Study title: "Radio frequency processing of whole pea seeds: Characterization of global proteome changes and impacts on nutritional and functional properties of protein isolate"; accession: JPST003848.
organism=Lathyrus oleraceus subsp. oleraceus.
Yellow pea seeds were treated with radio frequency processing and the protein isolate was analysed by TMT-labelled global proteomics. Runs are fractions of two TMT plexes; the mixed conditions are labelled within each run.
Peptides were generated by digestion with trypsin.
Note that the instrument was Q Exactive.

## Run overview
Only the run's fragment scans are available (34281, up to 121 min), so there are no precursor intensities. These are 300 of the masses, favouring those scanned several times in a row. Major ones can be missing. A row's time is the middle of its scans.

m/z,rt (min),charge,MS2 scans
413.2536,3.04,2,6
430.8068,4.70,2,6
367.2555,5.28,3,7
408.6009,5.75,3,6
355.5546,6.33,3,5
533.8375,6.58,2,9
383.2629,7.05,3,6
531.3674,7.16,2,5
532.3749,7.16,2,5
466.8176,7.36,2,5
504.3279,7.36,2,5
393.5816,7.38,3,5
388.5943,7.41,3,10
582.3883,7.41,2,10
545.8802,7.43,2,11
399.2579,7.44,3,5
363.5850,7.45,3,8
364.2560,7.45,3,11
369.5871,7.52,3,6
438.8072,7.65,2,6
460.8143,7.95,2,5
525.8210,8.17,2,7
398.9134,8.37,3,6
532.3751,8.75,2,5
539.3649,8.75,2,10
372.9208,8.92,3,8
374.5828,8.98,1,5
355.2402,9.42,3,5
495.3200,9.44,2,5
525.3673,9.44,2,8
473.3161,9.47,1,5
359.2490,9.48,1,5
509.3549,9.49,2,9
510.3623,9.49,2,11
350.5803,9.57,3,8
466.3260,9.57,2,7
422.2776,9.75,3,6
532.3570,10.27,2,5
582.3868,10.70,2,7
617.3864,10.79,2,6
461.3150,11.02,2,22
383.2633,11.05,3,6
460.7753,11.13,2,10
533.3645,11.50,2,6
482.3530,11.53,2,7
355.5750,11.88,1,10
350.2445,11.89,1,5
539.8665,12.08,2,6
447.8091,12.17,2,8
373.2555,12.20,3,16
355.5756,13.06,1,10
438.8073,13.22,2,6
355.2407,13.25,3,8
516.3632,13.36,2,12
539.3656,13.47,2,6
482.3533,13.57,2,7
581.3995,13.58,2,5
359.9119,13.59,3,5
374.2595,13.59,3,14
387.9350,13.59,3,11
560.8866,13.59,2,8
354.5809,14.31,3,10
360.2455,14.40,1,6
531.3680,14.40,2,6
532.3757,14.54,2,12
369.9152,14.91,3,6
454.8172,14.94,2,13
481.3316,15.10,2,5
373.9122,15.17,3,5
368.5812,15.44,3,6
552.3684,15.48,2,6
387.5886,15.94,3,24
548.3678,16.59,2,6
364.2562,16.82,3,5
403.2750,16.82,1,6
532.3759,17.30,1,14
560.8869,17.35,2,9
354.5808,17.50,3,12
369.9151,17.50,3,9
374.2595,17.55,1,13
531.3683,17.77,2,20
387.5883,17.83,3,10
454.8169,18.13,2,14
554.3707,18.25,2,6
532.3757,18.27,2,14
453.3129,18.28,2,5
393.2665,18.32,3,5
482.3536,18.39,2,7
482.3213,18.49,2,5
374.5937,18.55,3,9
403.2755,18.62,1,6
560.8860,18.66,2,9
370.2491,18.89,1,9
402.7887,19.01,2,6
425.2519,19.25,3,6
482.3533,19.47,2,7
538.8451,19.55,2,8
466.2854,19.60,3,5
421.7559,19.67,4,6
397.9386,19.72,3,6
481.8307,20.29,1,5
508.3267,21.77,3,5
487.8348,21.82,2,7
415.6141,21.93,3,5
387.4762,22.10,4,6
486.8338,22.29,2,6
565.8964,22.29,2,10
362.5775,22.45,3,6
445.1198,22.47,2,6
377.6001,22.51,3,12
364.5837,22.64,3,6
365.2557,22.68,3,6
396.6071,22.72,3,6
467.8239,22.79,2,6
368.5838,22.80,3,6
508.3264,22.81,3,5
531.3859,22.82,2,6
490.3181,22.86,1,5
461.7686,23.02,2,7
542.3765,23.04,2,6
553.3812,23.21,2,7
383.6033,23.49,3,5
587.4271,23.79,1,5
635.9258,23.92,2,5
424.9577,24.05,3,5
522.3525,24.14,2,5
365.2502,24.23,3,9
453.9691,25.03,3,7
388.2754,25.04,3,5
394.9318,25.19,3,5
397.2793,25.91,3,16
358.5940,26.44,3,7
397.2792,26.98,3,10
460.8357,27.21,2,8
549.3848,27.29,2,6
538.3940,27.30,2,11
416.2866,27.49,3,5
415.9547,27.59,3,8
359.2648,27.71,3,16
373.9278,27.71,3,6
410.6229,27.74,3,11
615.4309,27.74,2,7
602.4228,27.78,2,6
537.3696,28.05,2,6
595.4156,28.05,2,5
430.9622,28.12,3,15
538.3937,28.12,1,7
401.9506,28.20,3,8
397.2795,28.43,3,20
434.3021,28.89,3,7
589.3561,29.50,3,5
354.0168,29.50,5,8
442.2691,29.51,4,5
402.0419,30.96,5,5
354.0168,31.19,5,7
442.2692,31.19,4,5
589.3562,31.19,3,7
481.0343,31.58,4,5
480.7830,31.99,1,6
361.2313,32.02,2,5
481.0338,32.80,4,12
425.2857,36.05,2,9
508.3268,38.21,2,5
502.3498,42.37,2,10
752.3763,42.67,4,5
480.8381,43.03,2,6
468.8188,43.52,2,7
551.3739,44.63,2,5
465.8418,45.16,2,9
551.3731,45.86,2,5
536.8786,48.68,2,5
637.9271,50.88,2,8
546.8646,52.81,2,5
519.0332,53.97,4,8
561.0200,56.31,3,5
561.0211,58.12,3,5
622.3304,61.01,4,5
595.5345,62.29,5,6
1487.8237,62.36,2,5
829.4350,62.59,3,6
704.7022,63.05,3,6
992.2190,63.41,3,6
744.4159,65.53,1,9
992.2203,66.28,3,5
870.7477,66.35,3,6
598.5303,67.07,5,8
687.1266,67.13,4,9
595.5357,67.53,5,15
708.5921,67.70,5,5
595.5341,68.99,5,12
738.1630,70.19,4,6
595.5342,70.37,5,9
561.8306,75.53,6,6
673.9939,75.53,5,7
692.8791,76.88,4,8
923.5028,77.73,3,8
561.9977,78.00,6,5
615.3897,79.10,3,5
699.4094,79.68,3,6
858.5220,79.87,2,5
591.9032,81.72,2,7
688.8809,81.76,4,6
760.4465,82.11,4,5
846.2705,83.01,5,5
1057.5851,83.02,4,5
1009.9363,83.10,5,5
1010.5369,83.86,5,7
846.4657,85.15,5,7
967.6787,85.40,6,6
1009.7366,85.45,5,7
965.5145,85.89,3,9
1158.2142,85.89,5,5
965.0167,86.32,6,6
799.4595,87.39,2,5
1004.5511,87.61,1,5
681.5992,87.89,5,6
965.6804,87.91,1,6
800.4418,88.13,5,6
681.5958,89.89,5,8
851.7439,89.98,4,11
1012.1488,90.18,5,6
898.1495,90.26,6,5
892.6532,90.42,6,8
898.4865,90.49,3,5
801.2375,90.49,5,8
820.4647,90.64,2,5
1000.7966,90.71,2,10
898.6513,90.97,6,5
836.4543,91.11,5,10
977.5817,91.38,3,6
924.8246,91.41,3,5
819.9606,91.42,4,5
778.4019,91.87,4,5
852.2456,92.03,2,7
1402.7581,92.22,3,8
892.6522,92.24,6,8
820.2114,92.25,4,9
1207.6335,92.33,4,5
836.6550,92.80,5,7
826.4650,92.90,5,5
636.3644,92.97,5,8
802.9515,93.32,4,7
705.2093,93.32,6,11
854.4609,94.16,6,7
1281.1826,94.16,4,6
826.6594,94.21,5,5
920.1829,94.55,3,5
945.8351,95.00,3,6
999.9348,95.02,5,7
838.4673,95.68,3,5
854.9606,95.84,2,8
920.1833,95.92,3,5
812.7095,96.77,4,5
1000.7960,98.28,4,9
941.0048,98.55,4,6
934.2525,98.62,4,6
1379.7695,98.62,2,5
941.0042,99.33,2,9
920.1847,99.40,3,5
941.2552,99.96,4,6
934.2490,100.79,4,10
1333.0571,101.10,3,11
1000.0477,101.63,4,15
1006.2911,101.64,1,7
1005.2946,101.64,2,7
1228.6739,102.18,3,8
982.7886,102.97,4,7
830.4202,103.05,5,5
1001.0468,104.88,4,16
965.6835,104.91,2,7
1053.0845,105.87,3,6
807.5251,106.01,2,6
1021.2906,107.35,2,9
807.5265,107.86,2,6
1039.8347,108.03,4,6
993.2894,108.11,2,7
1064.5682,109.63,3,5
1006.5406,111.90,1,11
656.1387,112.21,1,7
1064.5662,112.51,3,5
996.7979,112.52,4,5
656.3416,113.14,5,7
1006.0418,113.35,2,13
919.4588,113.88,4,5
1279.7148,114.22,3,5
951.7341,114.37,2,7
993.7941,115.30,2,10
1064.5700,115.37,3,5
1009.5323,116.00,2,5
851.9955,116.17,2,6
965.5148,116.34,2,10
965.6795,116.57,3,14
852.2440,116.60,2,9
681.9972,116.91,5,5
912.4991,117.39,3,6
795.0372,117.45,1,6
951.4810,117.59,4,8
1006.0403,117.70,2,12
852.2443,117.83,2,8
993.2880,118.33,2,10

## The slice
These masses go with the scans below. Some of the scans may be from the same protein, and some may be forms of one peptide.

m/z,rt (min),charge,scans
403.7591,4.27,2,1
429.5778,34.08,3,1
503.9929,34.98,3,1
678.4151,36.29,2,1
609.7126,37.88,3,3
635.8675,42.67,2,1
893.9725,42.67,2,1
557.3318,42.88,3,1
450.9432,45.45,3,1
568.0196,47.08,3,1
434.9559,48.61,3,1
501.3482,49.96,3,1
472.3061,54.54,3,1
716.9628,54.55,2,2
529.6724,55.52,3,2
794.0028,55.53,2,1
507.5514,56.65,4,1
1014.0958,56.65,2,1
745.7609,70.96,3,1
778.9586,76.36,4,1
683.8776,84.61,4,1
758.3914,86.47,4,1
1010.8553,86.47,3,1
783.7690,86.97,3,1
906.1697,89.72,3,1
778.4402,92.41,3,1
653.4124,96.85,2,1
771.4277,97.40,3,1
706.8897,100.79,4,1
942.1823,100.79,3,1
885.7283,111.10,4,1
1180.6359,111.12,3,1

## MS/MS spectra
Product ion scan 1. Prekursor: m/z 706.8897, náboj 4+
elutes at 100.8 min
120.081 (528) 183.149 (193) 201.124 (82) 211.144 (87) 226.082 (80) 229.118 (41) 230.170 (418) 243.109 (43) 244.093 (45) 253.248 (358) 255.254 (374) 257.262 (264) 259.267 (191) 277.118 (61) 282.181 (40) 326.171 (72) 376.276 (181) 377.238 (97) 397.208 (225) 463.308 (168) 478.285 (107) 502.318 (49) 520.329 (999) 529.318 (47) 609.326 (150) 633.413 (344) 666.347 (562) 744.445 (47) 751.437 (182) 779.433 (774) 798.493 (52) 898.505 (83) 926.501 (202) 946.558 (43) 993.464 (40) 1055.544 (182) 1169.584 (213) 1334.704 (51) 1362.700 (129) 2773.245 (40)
Assigned peaks: 376.276 (y1), 463.308 (y2), 520.329 (y3), 633.413 (y4), 946.558 (y7), 377.238 (b1), 478.285 (b2), 609.326 (b3), 666.347 (b4), 779.433 (b5), 926.501 (b6), 1055.544 (b7), 1169.584 (b8), 502.318 (y3-H2O), 744.445 (y5-NH3), 1362.700 (b10-NH3), 751.437 (a5), 898.505 (a6), 183.149 (PL-CO internal), 201.124 (LS internal), 211.144 (PL internal), 226.082 (EN-H2O internal), 229.118 (DL internal), 243.109 (NQ internal), 244.093 (EN internal), 277.118 (FE internal), 282.181 (PLA internal), 397.208 (PLAD internal), 120.081 (immonium F), 230.170 (tag ion)
Call: [TMT6plex]-FTMGLFENPLADLSLANQLGSK[TMT6plex] [high]
Source protein: beta-glucosidase (KIW84_053220, A0A9D5AD22)

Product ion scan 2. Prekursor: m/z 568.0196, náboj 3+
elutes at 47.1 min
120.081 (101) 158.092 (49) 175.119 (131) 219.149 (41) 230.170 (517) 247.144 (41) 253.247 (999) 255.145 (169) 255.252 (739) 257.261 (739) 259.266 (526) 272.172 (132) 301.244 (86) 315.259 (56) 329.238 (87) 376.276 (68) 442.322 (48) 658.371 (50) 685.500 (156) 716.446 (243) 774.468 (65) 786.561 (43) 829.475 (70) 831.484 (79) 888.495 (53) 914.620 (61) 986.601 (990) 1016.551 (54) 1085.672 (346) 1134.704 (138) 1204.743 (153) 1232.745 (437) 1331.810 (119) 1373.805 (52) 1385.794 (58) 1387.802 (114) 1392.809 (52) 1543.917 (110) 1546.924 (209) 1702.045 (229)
Assigned peaks: 175.119 (y1), 272.172 (y2), 716.446 (y6), 888.495 (y8), 1016.551 (y9), 1373.805 (y10), 329.238 (b1), 986.601 (b5), 1085.672 (b6), 1232.745 (b7), 1331.810 (b8), 158.092 (y1-NH3), 255.145 (y2-NH3), 301.244 (a1), 786.561 (a3), 1204.743 (a7), 1702.045 (precursor), 658.371 (K[TMT6plex]QGD internal), 120.081 (immonium F), 230.170 (tag ion)
Call: [TMT6plex]-VK[TMT6plex]QGDVFVVPR [high]
Source protein: Cupin type-1 domain-containing protein (KIW84_024656, A0A9D5BCZ9)

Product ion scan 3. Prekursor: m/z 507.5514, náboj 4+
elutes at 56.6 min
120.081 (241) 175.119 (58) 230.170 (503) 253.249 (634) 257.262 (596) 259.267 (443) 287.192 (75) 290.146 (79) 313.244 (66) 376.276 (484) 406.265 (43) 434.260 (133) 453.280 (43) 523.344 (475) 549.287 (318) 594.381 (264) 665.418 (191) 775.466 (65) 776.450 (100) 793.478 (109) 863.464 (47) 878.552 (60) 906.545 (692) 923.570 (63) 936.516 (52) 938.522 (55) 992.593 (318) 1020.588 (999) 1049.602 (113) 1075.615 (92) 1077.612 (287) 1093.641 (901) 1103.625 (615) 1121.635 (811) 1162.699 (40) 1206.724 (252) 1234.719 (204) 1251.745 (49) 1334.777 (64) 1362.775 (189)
Assigned peaks: 376.276 (y1), 523.344 (y2), 594.381 (y3), 665.418 (y4), 793.478 (y5), 287.192 (b1), 434.260 (b2), 549.287 (b3), 906.545 (b4), 1020.588 (b5), 1121.635 (b6), 1234.719 (b7), 1362.775 (b8), 776.450 (y5-NH3), 1103.625 (b6-H2O), 406.265 (a2), 878.552 (a4), 992.593 (a5), 1093.641 (a6), 1206.724 (a7), 1334.777 (a8), 120.081 (immonium F), 230.170 (tag ion)
Call: [TMT6plex]-GFDK[TMT6plex]NTIQAAFK[TMT6plex] [high]
Source protein: Cupin type-1 domain-containing protein (KIW84_024656, A0A9D5BCZ9)

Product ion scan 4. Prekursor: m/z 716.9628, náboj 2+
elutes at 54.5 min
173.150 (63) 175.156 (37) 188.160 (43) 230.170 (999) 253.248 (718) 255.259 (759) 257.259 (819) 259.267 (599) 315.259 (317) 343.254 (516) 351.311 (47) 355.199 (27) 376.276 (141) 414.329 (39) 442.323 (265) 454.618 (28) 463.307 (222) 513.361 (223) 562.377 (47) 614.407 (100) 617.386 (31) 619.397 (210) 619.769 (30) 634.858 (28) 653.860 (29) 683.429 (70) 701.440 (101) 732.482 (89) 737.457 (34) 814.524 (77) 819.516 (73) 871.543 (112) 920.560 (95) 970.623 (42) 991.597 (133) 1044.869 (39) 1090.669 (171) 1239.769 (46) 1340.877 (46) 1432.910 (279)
Assigned peaks: 376.276 (y1), 463.307 (y2), 562.377 (y3), 619.397 (y4), 732.482 (y5), 819.516 (y6), 920.560 (y7), 991.597 (y8), 1090.669 (y9), 343.254 (b1), 442.323 (b2), 513.361 (b3), 614.407 (b4), 701.440 (b5), 814.524 (b6), 871.543 (b7), 970.623 (b8), 683.429 (b5-H2O), 315.259 (a1), 414.329 (a2), 1432.910 (precursor), 230.170 (tag ion)
Call: [TMT6plex]-IVATSLGVSK[TMT6plex] [high]
Source protein: Cupin type-1 domain-containing protein (KIW84_024656, A0A9D5BCZ9)

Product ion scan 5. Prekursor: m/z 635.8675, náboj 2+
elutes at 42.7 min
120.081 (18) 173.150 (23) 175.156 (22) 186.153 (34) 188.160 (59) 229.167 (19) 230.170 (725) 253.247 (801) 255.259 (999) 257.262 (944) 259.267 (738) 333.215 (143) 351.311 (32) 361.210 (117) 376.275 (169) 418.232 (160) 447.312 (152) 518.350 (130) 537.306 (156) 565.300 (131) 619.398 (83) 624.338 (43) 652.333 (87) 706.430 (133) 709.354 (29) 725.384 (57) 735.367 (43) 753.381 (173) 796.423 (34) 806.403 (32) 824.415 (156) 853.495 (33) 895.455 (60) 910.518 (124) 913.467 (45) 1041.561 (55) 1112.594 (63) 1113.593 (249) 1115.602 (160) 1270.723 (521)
Assigned peaks: 376.275 (y1), 447.312 (y2), 518.350 (y3), 619.398 (y4), 706.430 (y5), 853.495 (y6), 910.518 (y7), 361.210 (b1), 418.232 (b2), 565.300 (b3), 652.333 (b4), 753.381 (b5), 824.415 (b6), 895.455 (b7), 735.367 (b5-H2O), 806.403 (b6-H2O), 333.215 (a1), 537.306 (a3), 624.338 (a4), 725.384 (a5), 796.423 (a6), 1270.723 (precursor), 120.081 (immonium F), 230.170 (tag ion)
Call: [TMT6plex]-MGFSTAAK[TMT6plex] [high]
Source protein: Cupin type-1 domain-containing protein (KIW84_024656, A0A9D5BCZ9)

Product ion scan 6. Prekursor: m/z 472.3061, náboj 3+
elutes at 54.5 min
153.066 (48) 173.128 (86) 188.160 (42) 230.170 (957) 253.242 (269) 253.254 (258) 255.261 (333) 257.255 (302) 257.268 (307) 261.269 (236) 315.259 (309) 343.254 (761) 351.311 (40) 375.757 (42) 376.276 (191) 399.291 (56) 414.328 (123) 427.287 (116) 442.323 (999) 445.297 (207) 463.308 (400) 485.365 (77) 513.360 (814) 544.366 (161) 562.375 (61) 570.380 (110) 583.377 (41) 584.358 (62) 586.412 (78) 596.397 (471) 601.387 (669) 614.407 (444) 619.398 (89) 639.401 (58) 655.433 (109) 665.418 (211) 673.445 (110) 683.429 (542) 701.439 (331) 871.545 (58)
Assigned peaks: no assignments
Call: unidentified

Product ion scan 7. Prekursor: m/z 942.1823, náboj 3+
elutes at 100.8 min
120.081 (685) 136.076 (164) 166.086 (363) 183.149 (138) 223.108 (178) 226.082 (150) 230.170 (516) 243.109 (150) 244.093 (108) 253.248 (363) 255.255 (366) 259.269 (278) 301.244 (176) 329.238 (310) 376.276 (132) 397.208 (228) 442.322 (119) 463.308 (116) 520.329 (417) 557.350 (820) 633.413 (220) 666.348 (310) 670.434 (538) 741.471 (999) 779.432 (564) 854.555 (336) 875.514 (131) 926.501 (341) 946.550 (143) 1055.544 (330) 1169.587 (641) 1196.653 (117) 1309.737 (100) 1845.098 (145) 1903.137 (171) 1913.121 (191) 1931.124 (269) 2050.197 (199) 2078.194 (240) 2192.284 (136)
Same neutral mass as scan 1, in a different charge state and at about the same time. The peaks in common include that scan's b6, b7, b8, y1, y2, y3, y4 and y7.
Assigned peaks: 376.276 (y1), 463.308 (y2), 520.329 (y3), 633.413 (y4), 875.514 (y6), 946.550 (y7), 666.348 (b4), 779.432 (b5), 926.501 (b6), 1055.544 (b7), 1169.587 (b8), 397.208 (PLAD internal), 120.081 (immonium F), 230.170 (tag ion)
Call: [TMT6plex]-FTMGLFENPLADLSLANQLGSK[TMT6plex] [high]
Source protein: beta-glucosidase (KIW84_053220, A0A9D5AD22)

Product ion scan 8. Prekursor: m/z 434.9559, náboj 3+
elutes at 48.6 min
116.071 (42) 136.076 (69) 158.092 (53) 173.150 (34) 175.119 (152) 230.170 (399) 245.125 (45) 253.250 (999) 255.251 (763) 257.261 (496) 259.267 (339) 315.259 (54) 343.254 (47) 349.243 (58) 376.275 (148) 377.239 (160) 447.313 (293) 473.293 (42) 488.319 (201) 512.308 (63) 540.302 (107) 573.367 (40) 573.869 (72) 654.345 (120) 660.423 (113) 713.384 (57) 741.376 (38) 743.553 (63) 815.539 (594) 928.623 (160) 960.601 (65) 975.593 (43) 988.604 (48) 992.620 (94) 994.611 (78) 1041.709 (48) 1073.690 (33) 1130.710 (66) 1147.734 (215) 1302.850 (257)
Assigned peaks: 175.119 (y1), 488.319 (y4), 960.601 (y6), 343.254 (b1), 815.539 (b3), 928.623 (b4), 1041.709 (b5), 158.092 (y1-NH3), 245.125 (y2-NH3), 315.259 (a1), 1302.850 (precursor), 230.170 (tag ion)
Call: [TMT6plex]-IK[TMT6plex]DLLSR [fairly high]
Source protein: beta-glucosidase (KIW84_053220, A0A9D5AD22)

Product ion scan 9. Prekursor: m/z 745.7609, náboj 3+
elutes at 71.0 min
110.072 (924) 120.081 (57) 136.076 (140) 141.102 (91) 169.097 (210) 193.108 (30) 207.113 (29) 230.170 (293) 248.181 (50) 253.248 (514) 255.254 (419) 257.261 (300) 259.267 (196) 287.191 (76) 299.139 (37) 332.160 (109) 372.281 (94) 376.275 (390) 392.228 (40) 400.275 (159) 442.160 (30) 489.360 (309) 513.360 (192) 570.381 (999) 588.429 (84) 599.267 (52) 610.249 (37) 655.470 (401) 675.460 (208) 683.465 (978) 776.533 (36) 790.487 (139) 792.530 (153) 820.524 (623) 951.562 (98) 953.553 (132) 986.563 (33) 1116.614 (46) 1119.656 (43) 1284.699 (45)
Assigned peaks: 376.275 (y1), 489.360 (y2), 588.429 (y3), 675.460 (y4), 790.487 (y5), 953.553 (y6), 1116.614 (y7), 1284.699 (y9), 287.191 (b1), 400.275 (b2), 513.360 (b3), 570.381 (b4), 683.465 (b5), 820.524 (b6), 951.562 (b7), 1119.656 (b9), 372.281 (a2), 655.470 (a5), 792.530 (a6), 141.102 (PA-CO internal), 169.097 (PA internal), 332.160 (PAY internal), 442.160 (YYD internal), 610.249 (PAYYD internal), 110.072 (immonium H), 136.076 (immonium Y), 230.170 (tag ion)
Call: [TMT6plex]-GLLGIHMPAYYDSVIK[TMT6plex] [high]
Source protein: beta-glucosidase (KIW84_053220, A0A9D5AD22)

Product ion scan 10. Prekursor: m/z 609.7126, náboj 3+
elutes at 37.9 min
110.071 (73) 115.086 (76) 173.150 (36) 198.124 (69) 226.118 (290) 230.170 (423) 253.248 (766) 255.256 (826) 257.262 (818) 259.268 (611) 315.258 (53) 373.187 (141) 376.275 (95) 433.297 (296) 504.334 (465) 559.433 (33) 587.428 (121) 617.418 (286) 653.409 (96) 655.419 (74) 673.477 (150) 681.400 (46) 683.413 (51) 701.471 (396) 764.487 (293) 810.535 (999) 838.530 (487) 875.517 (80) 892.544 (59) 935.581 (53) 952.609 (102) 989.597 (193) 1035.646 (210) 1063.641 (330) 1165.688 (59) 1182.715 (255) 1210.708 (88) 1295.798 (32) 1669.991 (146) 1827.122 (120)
Assigned peaks: 376.275 (y1), 433.297 (y2), 504.334 (y3), 617.418 (y4), 764.487 (y5), 892.544 (y6), 989.597 (y7), 587.428 (b1), 701.471 (b2), 838.530 (b3), 935.581 (b4), 1063.641 (b5), 1210.708 (b6), 875.517 (y6-NH3), 559.433 (a1), 673.477 (a2), 810.535 (a3), 1035.646 (a5), 1182.715 (a6), 1827.122 (precursor), 198.124 (PQ-CO internal), 226.118 (PQ internal), 373.187 (PQF internal), 110.071 (immonium H), 230.170 (tag ion)
Call: [TMT6plex]-K[TMT6plex]NHPQFLAGK[TMT6plex] [high]
Source protein: Cupin type-1 domain-containing protein (KIW84_024656, A0A9D5BCZ9)

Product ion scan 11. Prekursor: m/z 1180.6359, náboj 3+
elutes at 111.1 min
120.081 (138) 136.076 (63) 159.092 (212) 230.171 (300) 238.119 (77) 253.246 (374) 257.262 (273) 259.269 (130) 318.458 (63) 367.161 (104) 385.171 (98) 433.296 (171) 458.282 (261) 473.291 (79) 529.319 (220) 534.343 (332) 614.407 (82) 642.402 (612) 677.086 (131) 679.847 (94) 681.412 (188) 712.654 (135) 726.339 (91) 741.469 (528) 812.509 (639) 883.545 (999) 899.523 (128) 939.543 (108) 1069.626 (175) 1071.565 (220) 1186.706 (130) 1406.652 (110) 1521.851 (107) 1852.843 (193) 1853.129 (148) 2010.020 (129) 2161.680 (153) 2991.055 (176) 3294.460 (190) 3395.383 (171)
Assigned peaks: 433.296 (y2), 534.343 (y3), 681.412 (y4), 899.523 (y6), 1071.565 (y8), 458.282 (b2), 529.319 (b3), 642.402 (b4), 741.469 (b5), 812.509 (b6), 883.545 (b7), 1069.626 (b8), 614.407 (a4), 385.171 (PGTE internal), 120.081 (immonium F), 136.076 (immonium Y), 159.092 (immonium W), 230.171 (tag ion)
Call: [TMT6plex]-IDALVAAWLPGTEGQGVADVLYGDFAFTGK[TMT6plex] [fairly high]
Source protein: beta-glucosidase (KIW84_053220, A0A9D5AD22)

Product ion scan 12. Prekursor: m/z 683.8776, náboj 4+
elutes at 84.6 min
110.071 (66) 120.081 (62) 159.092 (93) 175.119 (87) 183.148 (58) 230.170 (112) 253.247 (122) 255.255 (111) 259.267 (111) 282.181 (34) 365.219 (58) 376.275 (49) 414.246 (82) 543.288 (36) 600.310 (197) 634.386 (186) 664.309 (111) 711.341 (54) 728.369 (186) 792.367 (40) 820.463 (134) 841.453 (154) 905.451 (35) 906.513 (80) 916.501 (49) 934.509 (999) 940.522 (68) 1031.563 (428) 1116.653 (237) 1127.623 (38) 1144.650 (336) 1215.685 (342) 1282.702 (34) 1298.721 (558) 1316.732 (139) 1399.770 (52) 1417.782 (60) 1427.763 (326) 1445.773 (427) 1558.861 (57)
Assigned peaks: 175.119 (y1), 664.309 (y6), 792.367 (y7), 905.451 (y8), 634.386 (b4), 820.463 (b5), 934.509 (b6), 1031.563 (b7), 1144.650 (b8), 1215.685 (b9), 1316.732 (b10), 1445.773 (b11), 1558.861 (b12), 414.246 (y4-CH4SO), 600.310 (y6-CH4SO), 728.369 (y7-CH4SO), 841.453 (y8-CH4SO), 940.522 (y9-CH4SO), 543.288 (y10-H2O++), 916.501 (b6-H2O), 1127.623 (b8-NH3), 1298.721 (b10-H2O), 1427.763 (b11-H2O), 906.513 (a6), 1116.653 (a8), 1417.782 (a11), 282.181 (PLA internal), 110.071 (immonium H), 159.092 (immonium W), 230.170 (tag ion)
Call: [TMT6plex]-LGPHWNPLATEIAVVLQGEGM[Oxidation]VR [high]
Source protein: Cupin type-1 domain-containing protein (KIW84_024656, A0A9D5BCZ9)

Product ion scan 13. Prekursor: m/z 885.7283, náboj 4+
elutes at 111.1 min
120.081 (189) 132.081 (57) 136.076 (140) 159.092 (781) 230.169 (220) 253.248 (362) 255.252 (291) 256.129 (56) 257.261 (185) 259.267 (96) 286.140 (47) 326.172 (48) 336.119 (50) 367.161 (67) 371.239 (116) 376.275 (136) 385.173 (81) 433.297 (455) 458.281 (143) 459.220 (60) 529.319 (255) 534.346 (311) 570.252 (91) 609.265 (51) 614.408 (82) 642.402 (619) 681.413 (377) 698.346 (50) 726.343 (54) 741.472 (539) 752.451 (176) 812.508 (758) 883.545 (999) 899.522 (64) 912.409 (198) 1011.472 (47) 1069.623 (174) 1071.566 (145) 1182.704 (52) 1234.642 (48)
Same neutral mass as scan 11, at another charge and at about the same time. The peaks in common include scan 11's b6, b7, b8, y2, y3, y4, y6 and y8.
Assigned peaks: 376.275 (y1), 433.297 (y2), 534.346 (y3), 681.413 (y4), 752.451 (y5), 899.522 (y6), 1071.566 (y8), 1234.642 (y9), 458.281 (b2), 529.319 (b3), 642.402 (b4), 741.472 (b5), 812.508 (b6), 883.545 (b7), 1069.623 (b8), 1182.704 (b9), 614.408 (a4), 256.129 (PGT internal), 286.140 (VAD internal), 336.119 (YGD internal), 385.173 (PGTE internal), 570.252 (PGTEGQ internal), 120.081 (immonium F), 136.076 (immonium Y), 159.092 (immonium W), 230.169 (tag ion)
Call: [TMT6plex]-IDALVAAWLPGTEGQGVADVLYGDFAFTGK[TMT6plex] [high]
Source protein: beta-glucosidase (KIW84_053220, A0A9D5AD22)

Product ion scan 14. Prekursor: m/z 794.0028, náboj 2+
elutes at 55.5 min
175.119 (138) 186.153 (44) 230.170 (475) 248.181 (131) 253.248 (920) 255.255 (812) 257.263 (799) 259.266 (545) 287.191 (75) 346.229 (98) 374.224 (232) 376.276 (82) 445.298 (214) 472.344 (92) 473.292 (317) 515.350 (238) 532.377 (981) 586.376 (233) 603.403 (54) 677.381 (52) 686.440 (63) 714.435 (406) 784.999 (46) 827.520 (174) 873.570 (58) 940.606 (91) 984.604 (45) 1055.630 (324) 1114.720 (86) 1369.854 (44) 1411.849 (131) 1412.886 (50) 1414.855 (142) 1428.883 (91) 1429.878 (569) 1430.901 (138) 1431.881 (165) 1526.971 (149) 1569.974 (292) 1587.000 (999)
Assigned peaks: 175.119 (y1), 532.377 (y2), 873.570 (y5), 1114.720 (y7), 287.191 (b1), 374.224 (b2), 473.292 (b3), 586.376 (b4), 714.435 (b5), 827.520 (b6), 940.606 (b7), 1055.630 (b8), 1412.886 (b9), 515.350 (y2-NH3), 984.604 (y6-NH3), 346.229 (a2), 445.298 (a3), 686.440 (a5), 784.999 (precursor-H2O++), 1587.000 (precursor), 230.170 (tag ion)
Call: [TMT6plex]-GSVLQILDK[TMT6plex]R [high]
Source protein: Cupin type-1 domain-containing protein (KIW84_024656, A0A9D5BCZ9)

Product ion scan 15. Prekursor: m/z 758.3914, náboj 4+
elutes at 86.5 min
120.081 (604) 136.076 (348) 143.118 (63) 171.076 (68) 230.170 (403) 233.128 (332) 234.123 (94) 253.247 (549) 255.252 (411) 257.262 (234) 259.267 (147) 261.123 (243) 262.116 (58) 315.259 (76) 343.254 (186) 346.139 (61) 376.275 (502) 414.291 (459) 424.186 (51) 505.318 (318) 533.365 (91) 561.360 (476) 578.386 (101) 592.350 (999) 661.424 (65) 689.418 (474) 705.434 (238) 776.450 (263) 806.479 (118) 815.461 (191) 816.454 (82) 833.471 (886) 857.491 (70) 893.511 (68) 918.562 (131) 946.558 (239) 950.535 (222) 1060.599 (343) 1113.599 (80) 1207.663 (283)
Assigned peaks: 376.275 (y1), 505.318 (y2), 592.350 (y3), 705.434 (y4), 806.479 (y5), 893.511 (y6), 950.535 (y7), 1113.599 (y8), 343.254 (b1), 414.291 (b2), 561.360 (b3), 689.418 (b4), 776.450 (b5), 833.471 (b6), 946.558 (b7), 1060.599 (b8), 1207.663 (b9), 815.461 (b6-H2O), 315.259 (a1), 533.365 (a3), 661.424 (a4), 918.562 (a7), 233.128 (PY-CO internal), 234.123 (NF-CO internal), 261.123 (PY internal), 262.116 (NF internal), 424.186 (PYY internal), 120.081 (immonium F), 136.076 (immonium Y), 230.170 (tag ion)
Call: [TMT6plex]-LAFQSGINFFDTSPYYGSTLSEK[TMT6plex] [high]
Source protein: NADP-dependent oxidoreductase domain-containing protein (KIW84_072694, A0A9D4ZWC9)

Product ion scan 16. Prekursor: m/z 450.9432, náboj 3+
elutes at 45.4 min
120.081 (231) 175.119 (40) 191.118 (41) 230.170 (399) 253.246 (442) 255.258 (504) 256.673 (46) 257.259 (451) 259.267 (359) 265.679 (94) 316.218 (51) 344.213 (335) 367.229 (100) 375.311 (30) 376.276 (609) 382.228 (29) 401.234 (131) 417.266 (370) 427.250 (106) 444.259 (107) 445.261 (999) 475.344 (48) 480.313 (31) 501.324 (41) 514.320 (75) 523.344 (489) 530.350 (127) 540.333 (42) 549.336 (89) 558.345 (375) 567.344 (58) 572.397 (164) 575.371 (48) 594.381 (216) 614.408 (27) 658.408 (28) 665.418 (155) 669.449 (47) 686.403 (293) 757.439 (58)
Compared with scan 3, this peptide measures about 676.37 Da lighter. The peaks in common include scan 3's y1, y2, y3 and y4. Shifted by that mass: that scan's b5 to 344.213 (b1 here), b6 to 445.261 (b2 here), b7 to 558.345 (b3 here), b8 to 686.403 (b4 here).
Assigned peaks: 376.276 (y1), 523.344 (y2), 594.381 (y3), 665.418 (y4), 344.213 (b1), 445.261 (b2), 558.345 (b3), 686.403 (b4), 757.439 (b5), 427.250 (b2-H2O), 540.333 (b3-H2O), 316.218 (a1), 417.266 (a2), 530.350 (a3), 658.408 (a4), 120.081 (immonium F), 230.170 (tag ion)
Call: [TMT6plex]-NTIQAAFK[TMT6plex] [high]
Source protein: Cupin type-1 domain-containing protein (KIW84_024656, A0A9D5BCZ9)

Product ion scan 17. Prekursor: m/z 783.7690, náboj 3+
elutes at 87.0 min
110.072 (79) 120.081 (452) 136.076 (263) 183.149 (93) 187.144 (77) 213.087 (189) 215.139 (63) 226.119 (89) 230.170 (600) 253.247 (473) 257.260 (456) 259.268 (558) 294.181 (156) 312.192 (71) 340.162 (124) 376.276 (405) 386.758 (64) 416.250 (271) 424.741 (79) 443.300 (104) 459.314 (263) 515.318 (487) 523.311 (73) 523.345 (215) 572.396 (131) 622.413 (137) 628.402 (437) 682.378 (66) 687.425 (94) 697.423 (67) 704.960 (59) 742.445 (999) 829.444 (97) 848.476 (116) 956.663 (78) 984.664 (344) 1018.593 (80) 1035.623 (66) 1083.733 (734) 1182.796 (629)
Assigned peaks: 376.276 (y1), 523.311 (y2), 848.476 (y5), 424.741 (y5++), 416.250 (b1), 515.318 (b2), 628.402 (b3), 742.445 (b4), 459.314 (y2-CH4SO), 572.396 (y3-CH4SO), 687.425 (y4-CH4SO), 1035.623 (b7-H2O), 294.181 (PLT-H2O internal), 312.192 (PLT internal), 136.076 (immonium Y), 230.170 (tag ion)
Call: [TMT6plex]-WVINPLTLGDYPDIM[Oxidation]K[TMT6plex] [fairly high]
Source protein: Beta-glucosidase (KIW84_034157, A0A9D5B4T7)

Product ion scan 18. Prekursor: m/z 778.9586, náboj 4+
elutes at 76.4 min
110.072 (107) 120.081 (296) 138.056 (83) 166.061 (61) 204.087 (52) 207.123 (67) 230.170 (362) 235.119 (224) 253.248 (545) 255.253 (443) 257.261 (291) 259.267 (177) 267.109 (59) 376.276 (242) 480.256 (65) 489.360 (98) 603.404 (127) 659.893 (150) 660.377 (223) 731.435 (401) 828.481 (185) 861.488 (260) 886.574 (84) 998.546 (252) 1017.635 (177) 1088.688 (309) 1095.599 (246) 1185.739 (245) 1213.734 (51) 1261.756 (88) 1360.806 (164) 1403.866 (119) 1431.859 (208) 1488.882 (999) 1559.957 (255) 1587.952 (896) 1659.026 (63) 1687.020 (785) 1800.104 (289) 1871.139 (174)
Assigned peaks: 376.276 (y1), 489.360 (y2), 603.404 (y3), 861.488 (y5), 998.546 (y6), 1095.599 (y7), 660.377 (b4), 1017.635 (b5), 1261.756 (b7), 659.893 (b8++), 1431.859 (b9), 1488.882 (b10), 1587.952 (b11), 1687.020 (b12), 1800.104 (b13), 1871.139 (b14), 1403.866 (a9), 1559.957 (a11), 1659.026 (a12), 207.123 (PH-CO internal), 235.119 (PH internal), 267.109 (HE internal), 110.072 (immonium H), 120.081 (immonium F), 230.170 (tag ion)
Call: [TMT6plex]-TLTDK[TMT6plex]PFGIGVVLAFPHEENLK[TMT6plex] [high]
Source protein: Uncharacterized protein (KIW84_053655, A0A9D5AJ26)

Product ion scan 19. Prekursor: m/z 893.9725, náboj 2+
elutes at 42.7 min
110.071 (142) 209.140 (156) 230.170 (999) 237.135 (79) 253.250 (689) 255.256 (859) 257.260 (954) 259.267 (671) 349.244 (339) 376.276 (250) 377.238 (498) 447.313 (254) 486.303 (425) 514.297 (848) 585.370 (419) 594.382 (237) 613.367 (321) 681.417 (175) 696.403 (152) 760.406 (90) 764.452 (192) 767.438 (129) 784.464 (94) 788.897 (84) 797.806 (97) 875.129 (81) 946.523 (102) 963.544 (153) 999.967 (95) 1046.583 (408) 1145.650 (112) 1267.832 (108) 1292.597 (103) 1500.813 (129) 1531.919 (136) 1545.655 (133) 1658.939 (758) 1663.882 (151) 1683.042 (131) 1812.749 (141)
Assigned peaks: 376.276 (y1), 447.313 (y2), 594.382 (y3), 681.417 (y4), 377.238 (b1), 514.297 (b2), 613.367 (b3), 760.406 (b4), 764.452 (y5-CH4SO), 963.544 (y7-CH4SO), 696.403 (b4-CH4SO), 767.438 (b5-CH4SO), 349.244 (a1), 486.303 (a2), 585.370 (a3), 110.071 (immonium H), 230.170 (tag ion)
Call: [TMT6plex]-FHVM[Oxidation]AQM[Oxidation]SFAK[TMT6plex] [high]
Source protein: Cupin type-1 domain-containing protein (KIW84_024656, A0A9D5BCZ9)

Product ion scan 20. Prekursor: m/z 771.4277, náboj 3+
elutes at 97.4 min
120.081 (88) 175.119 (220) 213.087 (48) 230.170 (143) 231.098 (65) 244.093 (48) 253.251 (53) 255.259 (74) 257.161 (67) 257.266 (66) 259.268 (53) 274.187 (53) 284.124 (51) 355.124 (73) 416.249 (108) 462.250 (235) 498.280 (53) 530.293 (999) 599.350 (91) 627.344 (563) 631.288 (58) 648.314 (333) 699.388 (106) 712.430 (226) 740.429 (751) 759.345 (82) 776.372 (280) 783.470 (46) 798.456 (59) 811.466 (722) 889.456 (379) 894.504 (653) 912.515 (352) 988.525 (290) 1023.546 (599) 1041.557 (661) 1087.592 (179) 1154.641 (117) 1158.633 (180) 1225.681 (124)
Assigned peaks: 175.119 (y1), 274.187 (y2), 462.250 (y4), 648.314 (y6), 776.372 (y7), 889.456 (y8), 988.525 (y9), 1087.592 (y10), 1158.633 (y11), 416.249 (b1), 530.293 (b2), 627.344 (b3), 740.429 (b4), 811.466 (b5), 912.515 (b6), 1041.557 (b7), 1154.641 (b8), 1225.681 (b9), 257.161 (y2-NH3), 631.288 (y6-NH3), 759.345 (y7-NH3), 894.504 (b6-H2O), 1023.546 (b7-H2O), 599.350 (a3), 712.430 (a4), 783.470 (a5), 213.087 (TE-H2O internal), 231.098 (TE internal), 244.093 (GEG internal), 230.170 (tag ion)
Call: [TMT6plex]-WNPLATEIAVVLQGEGMVR [high]
Source protein: Cupin type-1 domain-containing protein (KIW84_024656, A0A9D5BCZ9)

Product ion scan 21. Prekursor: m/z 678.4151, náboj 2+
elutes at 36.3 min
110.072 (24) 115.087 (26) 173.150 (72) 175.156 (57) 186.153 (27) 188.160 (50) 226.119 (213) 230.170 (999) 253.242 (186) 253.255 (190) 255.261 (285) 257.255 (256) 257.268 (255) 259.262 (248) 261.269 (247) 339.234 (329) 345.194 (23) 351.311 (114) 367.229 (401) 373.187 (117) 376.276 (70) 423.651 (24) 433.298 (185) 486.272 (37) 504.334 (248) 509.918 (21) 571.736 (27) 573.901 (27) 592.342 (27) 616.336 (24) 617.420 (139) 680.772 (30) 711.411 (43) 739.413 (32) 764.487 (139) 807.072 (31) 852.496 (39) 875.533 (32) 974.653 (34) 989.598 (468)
Relative to scan 10, the neutral mass is about 471.30 Da lighter. Recurring here: scan 10's y1, y2, y3, y4, y5 and y7. Shifted by that mass: that scan's b3 to 367.229 (b1 here), b5 to 592.342 (b3 here), b6 to 739.413 (b4 here).
Assigned peaks: 376.276 (y1), 433.298 (y2), 504.334 (y3), 617.420 (y4), 764.487 (y5), 989.598 (y7), 367.229 (b1), 592.342 (b3), 739.413 (b4), 852.496 (b5), 339.234 (a1), 711.411 (a4), 373.187 (PQF internal), 486.272 (PQFL internal), 110.072 (immonium H), 230.170 (tag ion)
Call: [TMT6plex]-HPQFLAGK[TMT6plex] [high]
Source protein: Cupin type-1 domain-containing protein (KIW84_024656, A0A9D5BCZ9)

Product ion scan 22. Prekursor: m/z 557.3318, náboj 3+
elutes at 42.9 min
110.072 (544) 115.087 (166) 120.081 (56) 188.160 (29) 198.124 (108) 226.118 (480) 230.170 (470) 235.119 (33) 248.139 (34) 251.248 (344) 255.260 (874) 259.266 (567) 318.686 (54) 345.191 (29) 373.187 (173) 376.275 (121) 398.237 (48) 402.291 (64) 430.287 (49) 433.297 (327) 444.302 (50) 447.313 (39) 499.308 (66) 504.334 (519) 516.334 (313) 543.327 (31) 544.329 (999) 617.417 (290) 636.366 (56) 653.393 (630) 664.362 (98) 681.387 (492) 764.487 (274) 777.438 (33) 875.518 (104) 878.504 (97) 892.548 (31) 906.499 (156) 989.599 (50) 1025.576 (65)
Relative to scan 10, this peptide measures about 157.14 Da lighter. Recurring here: scan 10's y1, y2, y3, y4, y5, y6 and y7. Moved by the same mass: that scan's b1 to 430.287, b2 to 544.329, b3 to 681.387, b5 to 906.499.
Assigned peaks: 376.275 (y1), 433.297 (y2), 504.334 (y3), 617.417 (y4), 764.487 (y5), 892.548 (y6), 989.599 (y7), 430.287 (b1), 544.329 (b2), 681.387 (b3), 906.499 (b5), 875.518 (y6-NH3), 664.362 (b3-NH3), 402.291 (a1), 516.334 (a2), 653.393 (a3), 878.504 (a5), 198.124 (PQ-CO internal), 226.118 (PQ internal), 235.119 (HP internal), 373.187 (PQF internal), 110.072 (immonium H), 120.081 (immonium F), 230.170 (tag ion)
Call: [TMT6plex]-K[Lactyl]NHPQFLAGK[TMT6plex] [medium]
Source protein: Cupin type-1 domain-containing protein (KIW84_024656, A0A9D5BCZ9), if the peptide is right

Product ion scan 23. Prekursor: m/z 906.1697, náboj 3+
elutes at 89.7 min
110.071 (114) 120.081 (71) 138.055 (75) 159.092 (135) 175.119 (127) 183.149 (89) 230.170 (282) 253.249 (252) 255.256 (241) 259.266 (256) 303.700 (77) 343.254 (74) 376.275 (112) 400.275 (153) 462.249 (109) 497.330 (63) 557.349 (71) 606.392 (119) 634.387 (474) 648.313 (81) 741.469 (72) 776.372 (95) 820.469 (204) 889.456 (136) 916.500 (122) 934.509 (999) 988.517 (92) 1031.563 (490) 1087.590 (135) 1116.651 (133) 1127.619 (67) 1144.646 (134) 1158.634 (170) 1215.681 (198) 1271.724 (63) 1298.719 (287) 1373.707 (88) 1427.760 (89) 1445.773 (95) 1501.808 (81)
Against scan 12, the neutral mass is about 15.99 Da lighter. Shared peaks include scan 12's b4, b5, b6, b7, b8, b9, b11 and y1. Moved by the same mass: scan 12's y6 to 648.313, y7 to 776.372, y8 to 889.456.
Assigned peaks: 175.119 (y1), 462.249 (y4), 648.313 (y6), 776.372 (y7), 889.456 (y8), 988.517 (y9), 1087.590 (y10), 1158.634 (y11), 1271.724 (y12), 1501.808 (y14), 343.254 (b1), 400.275 (b2), 497.330 (b3), 634.387 (b4), 820.469 (b5), 934.509 (b6), 1031.563 (b7), 1144.646 (b8), 1215.681 (b9), 1445.773 (b11), 916.500 (b6-H2O), 1127.619 (b8-NH3), 1298.719 (b10-H2O), 1427.760 (b11-H2O), 606.392 (a4), 1116.651 (a8), 110.071 (immonium H), 159.092 (immonium W), 230.170 (tag ion)
Call: [TMT6plex]-LGPHWNPLATEIAVVLQGEGMVR [high]
Source protein: Cupin type-1 domain-containing protein (KIW84_024656, A0A9D5BCZ9)

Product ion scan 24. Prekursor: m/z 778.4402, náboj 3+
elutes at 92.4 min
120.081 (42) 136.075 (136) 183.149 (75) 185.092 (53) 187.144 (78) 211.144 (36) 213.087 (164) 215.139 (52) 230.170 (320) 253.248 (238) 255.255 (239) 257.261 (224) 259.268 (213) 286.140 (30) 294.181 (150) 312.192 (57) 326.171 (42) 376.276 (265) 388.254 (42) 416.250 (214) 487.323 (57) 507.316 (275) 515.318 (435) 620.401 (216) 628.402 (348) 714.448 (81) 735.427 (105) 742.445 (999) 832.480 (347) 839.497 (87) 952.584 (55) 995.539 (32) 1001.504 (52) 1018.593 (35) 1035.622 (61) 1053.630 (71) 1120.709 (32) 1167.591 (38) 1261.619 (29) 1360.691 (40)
Relative to scan 17, the neutral mass is about 15.99 Da lighter. Recurring here: that scan's b1, b2, b3, b4 and y1. Shifted by that mass: that scan's y2 to 507.316, y5 to 832.480.
Assigned peaks: 376.276 (y1), 507.316 (y2), 620.401 (y3), 735.427 (y4), 832.480 (y5), 995.539 (y6), 1167.591 (y8), 416.250 (b1), 515.318 (b2), 628.402 (b3), 742.445 (b4), 839.497 (b5), 952.584 (b6), 1053.630 (b7), 1035.622 (b7-H2O), 388.254 (a1), 487.323 (a2), 714.448 (a4), 183.149 (PL-CO internal), 185.092 (PD-CO internal), 187.144 (LT-CO internal), 211.144 (PL internal), 213.087 (PD internal), 215.139 (LT internal), 286.140 (LGD internal), 294.181 (PLT-H2O internal), 312.192 (PLT internal), 326.171 (PDI internal), 136.075 (immonium Y), 230.170 (tag ion)
Call: [TMT6plex]-WVINPLTLGDYPDIMK[TMT6plex] [high]
Source protein: Beta-glucosidase (KIW84_034157, A0A9D5B4T7)

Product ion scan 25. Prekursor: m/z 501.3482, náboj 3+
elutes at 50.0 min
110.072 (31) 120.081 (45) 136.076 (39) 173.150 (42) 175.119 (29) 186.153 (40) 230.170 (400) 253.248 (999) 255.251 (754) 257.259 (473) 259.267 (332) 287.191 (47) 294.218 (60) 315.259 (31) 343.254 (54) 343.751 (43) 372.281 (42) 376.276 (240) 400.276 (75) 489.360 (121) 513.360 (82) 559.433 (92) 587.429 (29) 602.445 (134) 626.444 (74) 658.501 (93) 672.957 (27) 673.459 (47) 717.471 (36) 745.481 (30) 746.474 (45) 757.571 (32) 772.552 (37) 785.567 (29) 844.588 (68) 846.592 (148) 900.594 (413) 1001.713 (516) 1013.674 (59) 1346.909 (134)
Assigned peaks: 376.276 (y1), 489.360 (y2), 602.445 (y3), 717.471 (y4), 587.429 (b1), 294.218 (b1++), 343.751 (b2++), 785.567 (b3), 900.594 (b4), 1013.674 (b5), 559.433 (a1), 658.501 (a2), 757.571 (a3), 230.170 (tag ion)
Call: [TMT6plex]-K[TMT6plex]VVDILK[TMT6plex] [high]
Source protein: Monothiol glutaredoxin-S17 (KIW84_072936, A0A9D4VMA8)

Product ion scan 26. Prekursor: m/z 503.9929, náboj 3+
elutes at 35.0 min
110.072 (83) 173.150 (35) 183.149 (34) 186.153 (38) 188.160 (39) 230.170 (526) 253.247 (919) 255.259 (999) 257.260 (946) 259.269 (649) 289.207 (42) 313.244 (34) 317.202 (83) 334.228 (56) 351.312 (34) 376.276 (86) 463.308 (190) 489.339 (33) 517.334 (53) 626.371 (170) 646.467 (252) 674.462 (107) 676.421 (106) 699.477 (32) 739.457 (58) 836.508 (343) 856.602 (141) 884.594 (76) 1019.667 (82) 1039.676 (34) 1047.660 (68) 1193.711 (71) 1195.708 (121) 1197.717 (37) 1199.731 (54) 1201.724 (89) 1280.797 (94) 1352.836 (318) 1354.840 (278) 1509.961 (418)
Assigned peaks: 376.276 (y1), 463.308 (y2), 626.371 (y3), 739.457 (y4), 836.508 (y5), 317.202 (b1), 674.462 (b2), 884.594 (b4), 1047.660 (b5), 289.207 (a1), 646.467 (a2), 856.602 (a4), 1019.667 (a5), 1509.961 (precursor), 230.170 (tag ion)
Call: [TMT6plex]-SK[TMT6plex]PLYSK[TMT6plex] [high]
Source protein: Cupin type-2 domain-containing protein (KIW84_042329, A0A9D4XF53)

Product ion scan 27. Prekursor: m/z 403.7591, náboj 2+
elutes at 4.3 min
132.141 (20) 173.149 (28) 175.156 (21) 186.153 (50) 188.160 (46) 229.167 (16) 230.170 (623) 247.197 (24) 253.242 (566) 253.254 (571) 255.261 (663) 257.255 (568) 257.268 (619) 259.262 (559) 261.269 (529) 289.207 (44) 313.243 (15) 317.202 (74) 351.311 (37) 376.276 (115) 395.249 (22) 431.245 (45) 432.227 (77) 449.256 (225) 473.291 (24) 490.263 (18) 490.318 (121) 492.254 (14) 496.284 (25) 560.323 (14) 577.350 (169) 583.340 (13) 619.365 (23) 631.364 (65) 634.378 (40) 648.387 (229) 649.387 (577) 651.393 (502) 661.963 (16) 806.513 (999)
Assigned peaks: no assignments
Call: unassigned

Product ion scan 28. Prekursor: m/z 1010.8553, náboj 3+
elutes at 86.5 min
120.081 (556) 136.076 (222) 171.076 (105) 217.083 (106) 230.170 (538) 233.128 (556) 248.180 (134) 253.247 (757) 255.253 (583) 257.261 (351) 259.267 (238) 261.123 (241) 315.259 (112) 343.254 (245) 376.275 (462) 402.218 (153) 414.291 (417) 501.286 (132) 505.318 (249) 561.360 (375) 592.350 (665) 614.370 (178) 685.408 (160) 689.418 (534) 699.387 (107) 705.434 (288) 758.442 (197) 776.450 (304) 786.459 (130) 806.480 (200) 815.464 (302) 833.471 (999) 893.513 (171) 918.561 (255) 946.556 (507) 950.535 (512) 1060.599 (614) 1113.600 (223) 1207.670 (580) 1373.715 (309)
Same neutral mass as scan 15, at another charge and at about the same time. Recurring here: scan 15's y1, y2, y3, y4, y5, y6, y7 and y8.
Assigned peaks: 376.275 (y1), 505.318 (y2), 592.350 (y3), 705.434 (y4), 806.480 (y5), 893.513 (y6), 950.535 (y7), 1113.600 (y8), 1373.715 (y10), 343.254 (b1), 414.291 (b2), 561.360 (b3), 689.418 (b4), 776.450 (b5), 833.471 (b6), 946.556 (b7), 1060.599 (b8), 1207.670 (b9), 758.442 (b5-H2O), 815.464 (b6-H2O), 315.259 (a1), 918.561 (a7), 217.083 (DT internal), 233.128 (PY-CO internal), 261.123 (PY internal), 120.081 (immonium F), 136.076 (immonium Y), 230.170 (tag ion)
Call: [TMT6plex]-LAFQSGINFFDTSPYYGSTLSEK[TMT6plex] [high]
Source protein: NADP-dependent oxidoreductase domain-containing protein (KIW84_072694, A0A9D4ZWC9)

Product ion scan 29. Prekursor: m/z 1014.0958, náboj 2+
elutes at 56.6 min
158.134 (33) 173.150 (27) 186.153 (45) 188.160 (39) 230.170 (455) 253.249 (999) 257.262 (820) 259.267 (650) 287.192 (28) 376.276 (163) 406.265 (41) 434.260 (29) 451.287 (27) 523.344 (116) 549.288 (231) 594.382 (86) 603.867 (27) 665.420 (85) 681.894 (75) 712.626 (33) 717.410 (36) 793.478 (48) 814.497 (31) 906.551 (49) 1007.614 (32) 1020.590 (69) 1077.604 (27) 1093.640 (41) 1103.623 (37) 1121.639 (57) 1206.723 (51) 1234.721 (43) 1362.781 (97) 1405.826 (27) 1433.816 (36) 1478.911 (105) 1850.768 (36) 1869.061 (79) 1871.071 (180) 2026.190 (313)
Same neutral mass as scan 3, in a different charge state and at about the same time. The peaks in common include scan 3's b6, b7, b8, y1, y2, y3, y4 and y5.
Assigned peaks: 376.276 (y1), 523.344 (y2), 594.382 (y3), 665.420 (y4), 793.478 (y5), 1007.614 (y7), 1478.911 (y9), 287.192 (b1), 434.260 (b2), 549.288 (b3), 906.551 (b4), 1020.590 (b5), 1121.639 (b6), 1234.721 (b7), 1362.781 (b8), 681.894 (b8++), 1433.816 (b9), 717.410 (b9++), 1103.623 (b6-H2O), 406.265 (a2), 1093.640 (a6), 1206.723 (a7), 1405.826 (a9), 230.170 (tag ion)
Call: [TMT6plex]-GFDK[TMT6plex]NTIQAAFK[TMT6plex] [high]
Source protein: Cupin type-1 domain-containing protein (KIW84_024656, A0A9D5BCZ9)

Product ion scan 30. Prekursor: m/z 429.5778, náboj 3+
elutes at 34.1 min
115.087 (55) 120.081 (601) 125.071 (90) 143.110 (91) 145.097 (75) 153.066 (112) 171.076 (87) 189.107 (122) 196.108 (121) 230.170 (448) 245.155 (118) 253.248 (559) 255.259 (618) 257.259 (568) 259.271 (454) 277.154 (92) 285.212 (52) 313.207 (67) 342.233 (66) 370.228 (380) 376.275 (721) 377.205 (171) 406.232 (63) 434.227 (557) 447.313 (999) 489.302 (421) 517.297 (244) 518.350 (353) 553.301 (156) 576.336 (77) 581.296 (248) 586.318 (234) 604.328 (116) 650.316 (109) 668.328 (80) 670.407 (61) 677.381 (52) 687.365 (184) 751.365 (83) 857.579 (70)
Compared with scan 5, this peptide measures about 15.99 Da heavier. Recurring here: that scan's y1, y2 and y3. Moved by the same mass: that scan's b1 to 377.205, b2 to 434.227, b3 to 581.296, b4 to 668.328.
Assigned peaks: 376.275 (y1), 447.313 (y2), 518.350 (y3), 377.205 (b1), 434.227 (b2), 581.296 (b3), 668.328 (b4), 370.228 (b2-CH4SO), 517.297 (b3-CH4SO), 604.328 (b4-CH4SO), 650.316 (b4-H2O), 751.365 (b5-H2O), 406.232 (a2), 553.301 (a3), 120.081 (immonium F), 230.170 (tag ion)
Call: [TMT6plex]-M[Oxidation]GFSTAAK[TMT6plex] [high]
Source protein: Cupin type-1 domain-containing protein (KIW84_024656, A0A9D5BCZ9)

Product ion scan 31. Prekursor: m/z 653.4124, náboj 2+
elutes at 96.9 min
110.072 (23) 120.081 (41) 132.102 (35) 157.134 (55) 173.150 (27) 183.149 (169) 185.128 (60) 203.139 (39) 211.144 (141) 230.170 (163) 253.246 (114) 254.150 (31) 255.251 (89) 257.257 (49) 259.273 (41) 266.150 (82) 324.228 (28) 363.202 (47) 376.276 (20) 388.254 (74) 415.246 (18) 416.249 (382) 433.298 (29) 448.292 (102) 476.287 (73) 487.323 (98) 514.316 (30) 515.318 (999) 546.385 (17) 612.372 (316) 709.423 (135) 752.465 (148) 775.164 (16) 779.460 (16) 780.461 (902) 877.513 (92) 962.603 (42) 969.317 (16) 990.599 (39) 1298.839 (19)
Assigned peaks: 132.102 (y1), 203.139 (y2), 416.249 (b1), 515.318 (b2), 612.372 (b3), 709.423 (b4), 780.461 (b5), 877.513 (b6), 990.599 (b7), 185.128 (y2-H2O), 388.254 (a1), 487.323 (a2), 752.465 (a5), 962.603 (a7), 183.149 (PI-CO internal), 211.144 (PI internal), 266.150 (PPA internal), 324.228 (PII internal), 363.202 (PPAP internal), 476.287 (PPAPI internal), 230.170 (tag ion)
Call: [TMT6plex]-WVPPAPIIAL [high]
Source protein: Uncharacterized protein (KIW84_040508, A0A9D5AN37)

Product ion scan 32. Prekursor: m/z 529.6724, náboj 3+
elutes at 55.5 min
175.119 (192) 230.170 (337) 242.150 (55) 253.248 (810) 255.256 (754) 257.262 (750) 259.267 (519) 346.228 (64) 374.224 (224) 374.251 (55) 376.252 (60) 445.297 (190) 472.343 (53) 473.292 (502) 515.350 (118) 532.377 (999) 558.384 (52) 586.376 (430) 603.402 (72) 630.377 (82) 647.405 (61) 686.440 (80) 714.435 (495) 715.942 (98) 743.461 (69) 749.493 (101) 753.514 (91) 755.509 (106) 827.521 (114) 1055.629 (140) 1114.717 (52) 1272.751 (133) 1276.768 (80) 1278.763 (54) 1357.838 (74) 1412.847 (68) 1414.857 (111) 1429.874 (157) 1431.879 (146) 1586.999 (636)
Same neutral mass as scan 14, at another charge and at about the same time. Shared peaks include scan 14's b3, b4, b5, b6, b8, y1, y2 and y7.
Assigned peaks: 175.119 (y1), 532.377 (y2), 647.405 (y3), 1114.717 (y7), 374.224 (b2), 473.292 (b3), 586.376 (b4), 714.435 (b5), 827.521 (b6), 1055.629 (b8), 515.350 (y2-NH3), 630.377 (y3-NH3), 743.461 (y4-NH3), 346.228 (a2), 445.297 (a3), 558.384 (a4), 686.440 (a5), 1586.999 (precursor), 242.150 (LQ internal), 230.170 (tag ion)
Call: [TMT6plex]-GSVLQILDK[TMT6plex]R [high]
Source protein: Cupin type-1 domain-containing protein (KIW84_024656, A0A9D5BCZ9)

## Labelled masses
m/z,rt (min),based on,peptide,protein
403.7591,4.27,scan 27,unlabelled,-
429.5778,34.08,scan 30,[TMT6plex]-M[Oxidation]GFSTAAK[TMT6plex],Cupin type-1 domain-containing protein (A0A9D5BCZ9)
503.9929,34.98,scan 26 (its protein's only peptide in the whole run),[TMT6plex]-SK[TMT6plex]PLYSK[TMT6plex],Cupin type-2 domain-containing protein (A0A9D4XF53) (rests on one peptide)
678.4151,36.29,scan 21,[TMT6plex]-HPQFLAGK[TMT6plex],Cupin type-1 domain-containing protein (A0A9D5BCZ9)
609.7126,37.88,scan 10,[TMT6plex]-K[TMT6plex]NHPQFLAGK[TMT6plex],Cupin type-1 domain-containing protein (A0A9D5BCZ9)
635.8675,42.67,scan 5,[TMT6plex]-MGFSTAAK[TMT6plex],Cupin type-1 domain-containing protein (A0A9D5BCZ9)
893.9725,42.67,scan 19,[TMT6plex]-FHVM[Oxidation]AQM[Oxidation]SFAK[TMT6plex],Cupin type-1 domain-containing protein (A0A9D5BCZ9)
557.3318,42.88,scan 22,[TMT6plex]-K[Lactyl]NHPQFLAGK[TMT6plex] (uncertain),"Cupin type-1 domain-containing protein (A0A9D5BCZ9), if the peptide is right"
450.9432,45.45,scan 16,[TMT6plex]-NTIQAAFK[TMT6plex],Cupin type-1 domain-containing protein (A0A9D5BCZ9)
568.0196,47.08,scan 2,[TMT6plex]-VK[TMT6plex]QGDVFVVPR,Cupin type-1 domain-containing protein (A0A9D5BCZ9)
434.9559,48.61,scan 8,[TMT6plex]-IK[TMT6plex]DLLSR,beta-glucosidase (A0A9D5AD22)
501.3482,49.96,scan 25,[TMT6plex]-K[TMT6plex]VVDILK[TMT6plex],Monothiol glutaredoxin-S17 (A0A9D4VMA8)
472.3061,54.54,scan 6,unlabelled,-
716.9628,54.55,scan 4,[TMT6plex]-IVATSLGVSK[TMT6plex],Cupin type-1 domain-containing protein (A0A9D5BCZ9)
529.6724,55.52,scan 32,[TMT6plex]-GSVLQILDK[TMT6plex]R,Cupin type-1 domain-containing protein (A0A9D5BCZ9)
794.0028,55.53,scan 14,[TMT6plex]-GSVLQILDK[TMT6plex]R,Cupin type-1 domain-containing protein (A0A9D5BCZ9)
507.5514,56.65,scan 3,[TMT6plex]-GFDK[TMT6plex]NTIQAAFK[TMT6plex],Cupin type-1 domain-containing protein (A0A9D5BCZ9)
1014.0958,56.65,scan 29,[TMT6plex]-GFDK[TMT6plex]NTIQAAFK[TMT6plex],Cupin type-1 domain-containing protein (A0A9D5BCZ9)
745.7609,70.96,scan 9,[TMT6plex]-GLLGIHMPAYYDSVIK[TMT6plex],beta-glucosidase (A0A9D5AD22)
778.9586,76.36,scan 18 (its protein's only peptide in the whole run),[TMT6plex]-TLTDK[TMT6plex]PFGIGVVLAFPHEENLK[TMT6plex],Uncharacterized protein (A0A9D5AJ26) (rests on one peptide)
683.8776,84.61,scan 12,[TMT6plex]-LGPHWNPLATEIAVVLQGEGM[Oxidation]VR,Cupin type-1 domain-containing protein (A0A9D5BCZ9)
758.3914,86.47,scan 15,[TMT6plex]-LAFQSGINFFDTSPYYGSTLSEK[TMT6plex],NADP-dependent oxidoreductase domain-containing protein (A0A9D4ZWC9)
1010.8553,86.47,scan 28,[TMT6plex]-LAFQSGINFFDTSPYYGSTLSEK[TMT6plex],NADP-dependent oxidoreductase domain-containing protein (A0A9D4ZWC9)
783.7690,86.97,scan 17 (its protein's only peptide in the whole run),[TMT6plex]-WVINPLTLGDYPDIM[Oxidation]K[TMT6plex],Beta-glucosidase (A0A9D5B4T7) (rests on one peptide)
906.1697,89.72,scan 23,[TMT6plex]-LGPHWNPLATEIAVVLQGEGMVR,Cupin type-1 domain-containing protein (A0A9D5BCZ9)
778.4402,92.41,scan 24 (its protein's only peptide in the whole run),[TMT6plex]-WVINPLTLGDYPDIMK[TMT6plex],Beta-glucosidase (A0A9D5B4T7) (rests on one peptide)
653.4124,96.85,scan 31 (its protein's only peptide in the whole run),[TMT6plex]-WVPPAPIIAL,Uncharacterized protein (A0A9D5AN37) (rests on one peptide)
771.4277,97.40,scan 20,[TMT6plex]-WNPLATEIAVVLQGEGMVR,Cupin type-1 domain-containing protein (A0A9D5BCZ9)
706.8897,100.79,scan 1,[TMT6plex]-FTMGLFENPLADLSLANQLGSK[TMT6plex],beta-glucosidase (A0A9D5AD22)
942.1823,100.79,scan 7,[TMT6plex]-FTMGLFENPLADLSLANQLGSK[TMT6plex],beta-glucosidase (A0A9D5AD22)
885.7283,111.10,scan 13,[TMT6plex]-IDALVAAWLPGTEGQGVADVLYGDFAFTGK[TMT6plex],beta-glucosidase (A0A9D5AD22)
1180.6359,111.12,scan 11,[TMT6plex]-IDALVAAWLPGTEGQGVADVLYGDFAFTGK[TMT6plex],beta-glucosidase (A0A9D5AD22)

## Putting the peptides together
- Scans 1, 7, 8, 9, 11 and 13: 4 peptides of beta-glucosidase (KIW84_053220, A0A9D5AD22). These scans cover residues 39-45, 252-267, 377-398 and 560-589 of its 627 residues.
- Scans 2, 3, 4, 5, 10, 12, 14, 16, 19, 20, 21, 23, 29, 30 and 32: 11 peptides of Cupin type-1 domain-containing protein (KIW84_024656, A0A9D5BCZ9). These scans cover residues 180-191, 290-312, 330-351 and 357-394 of its 822 residues. Scan 22 may belong here too.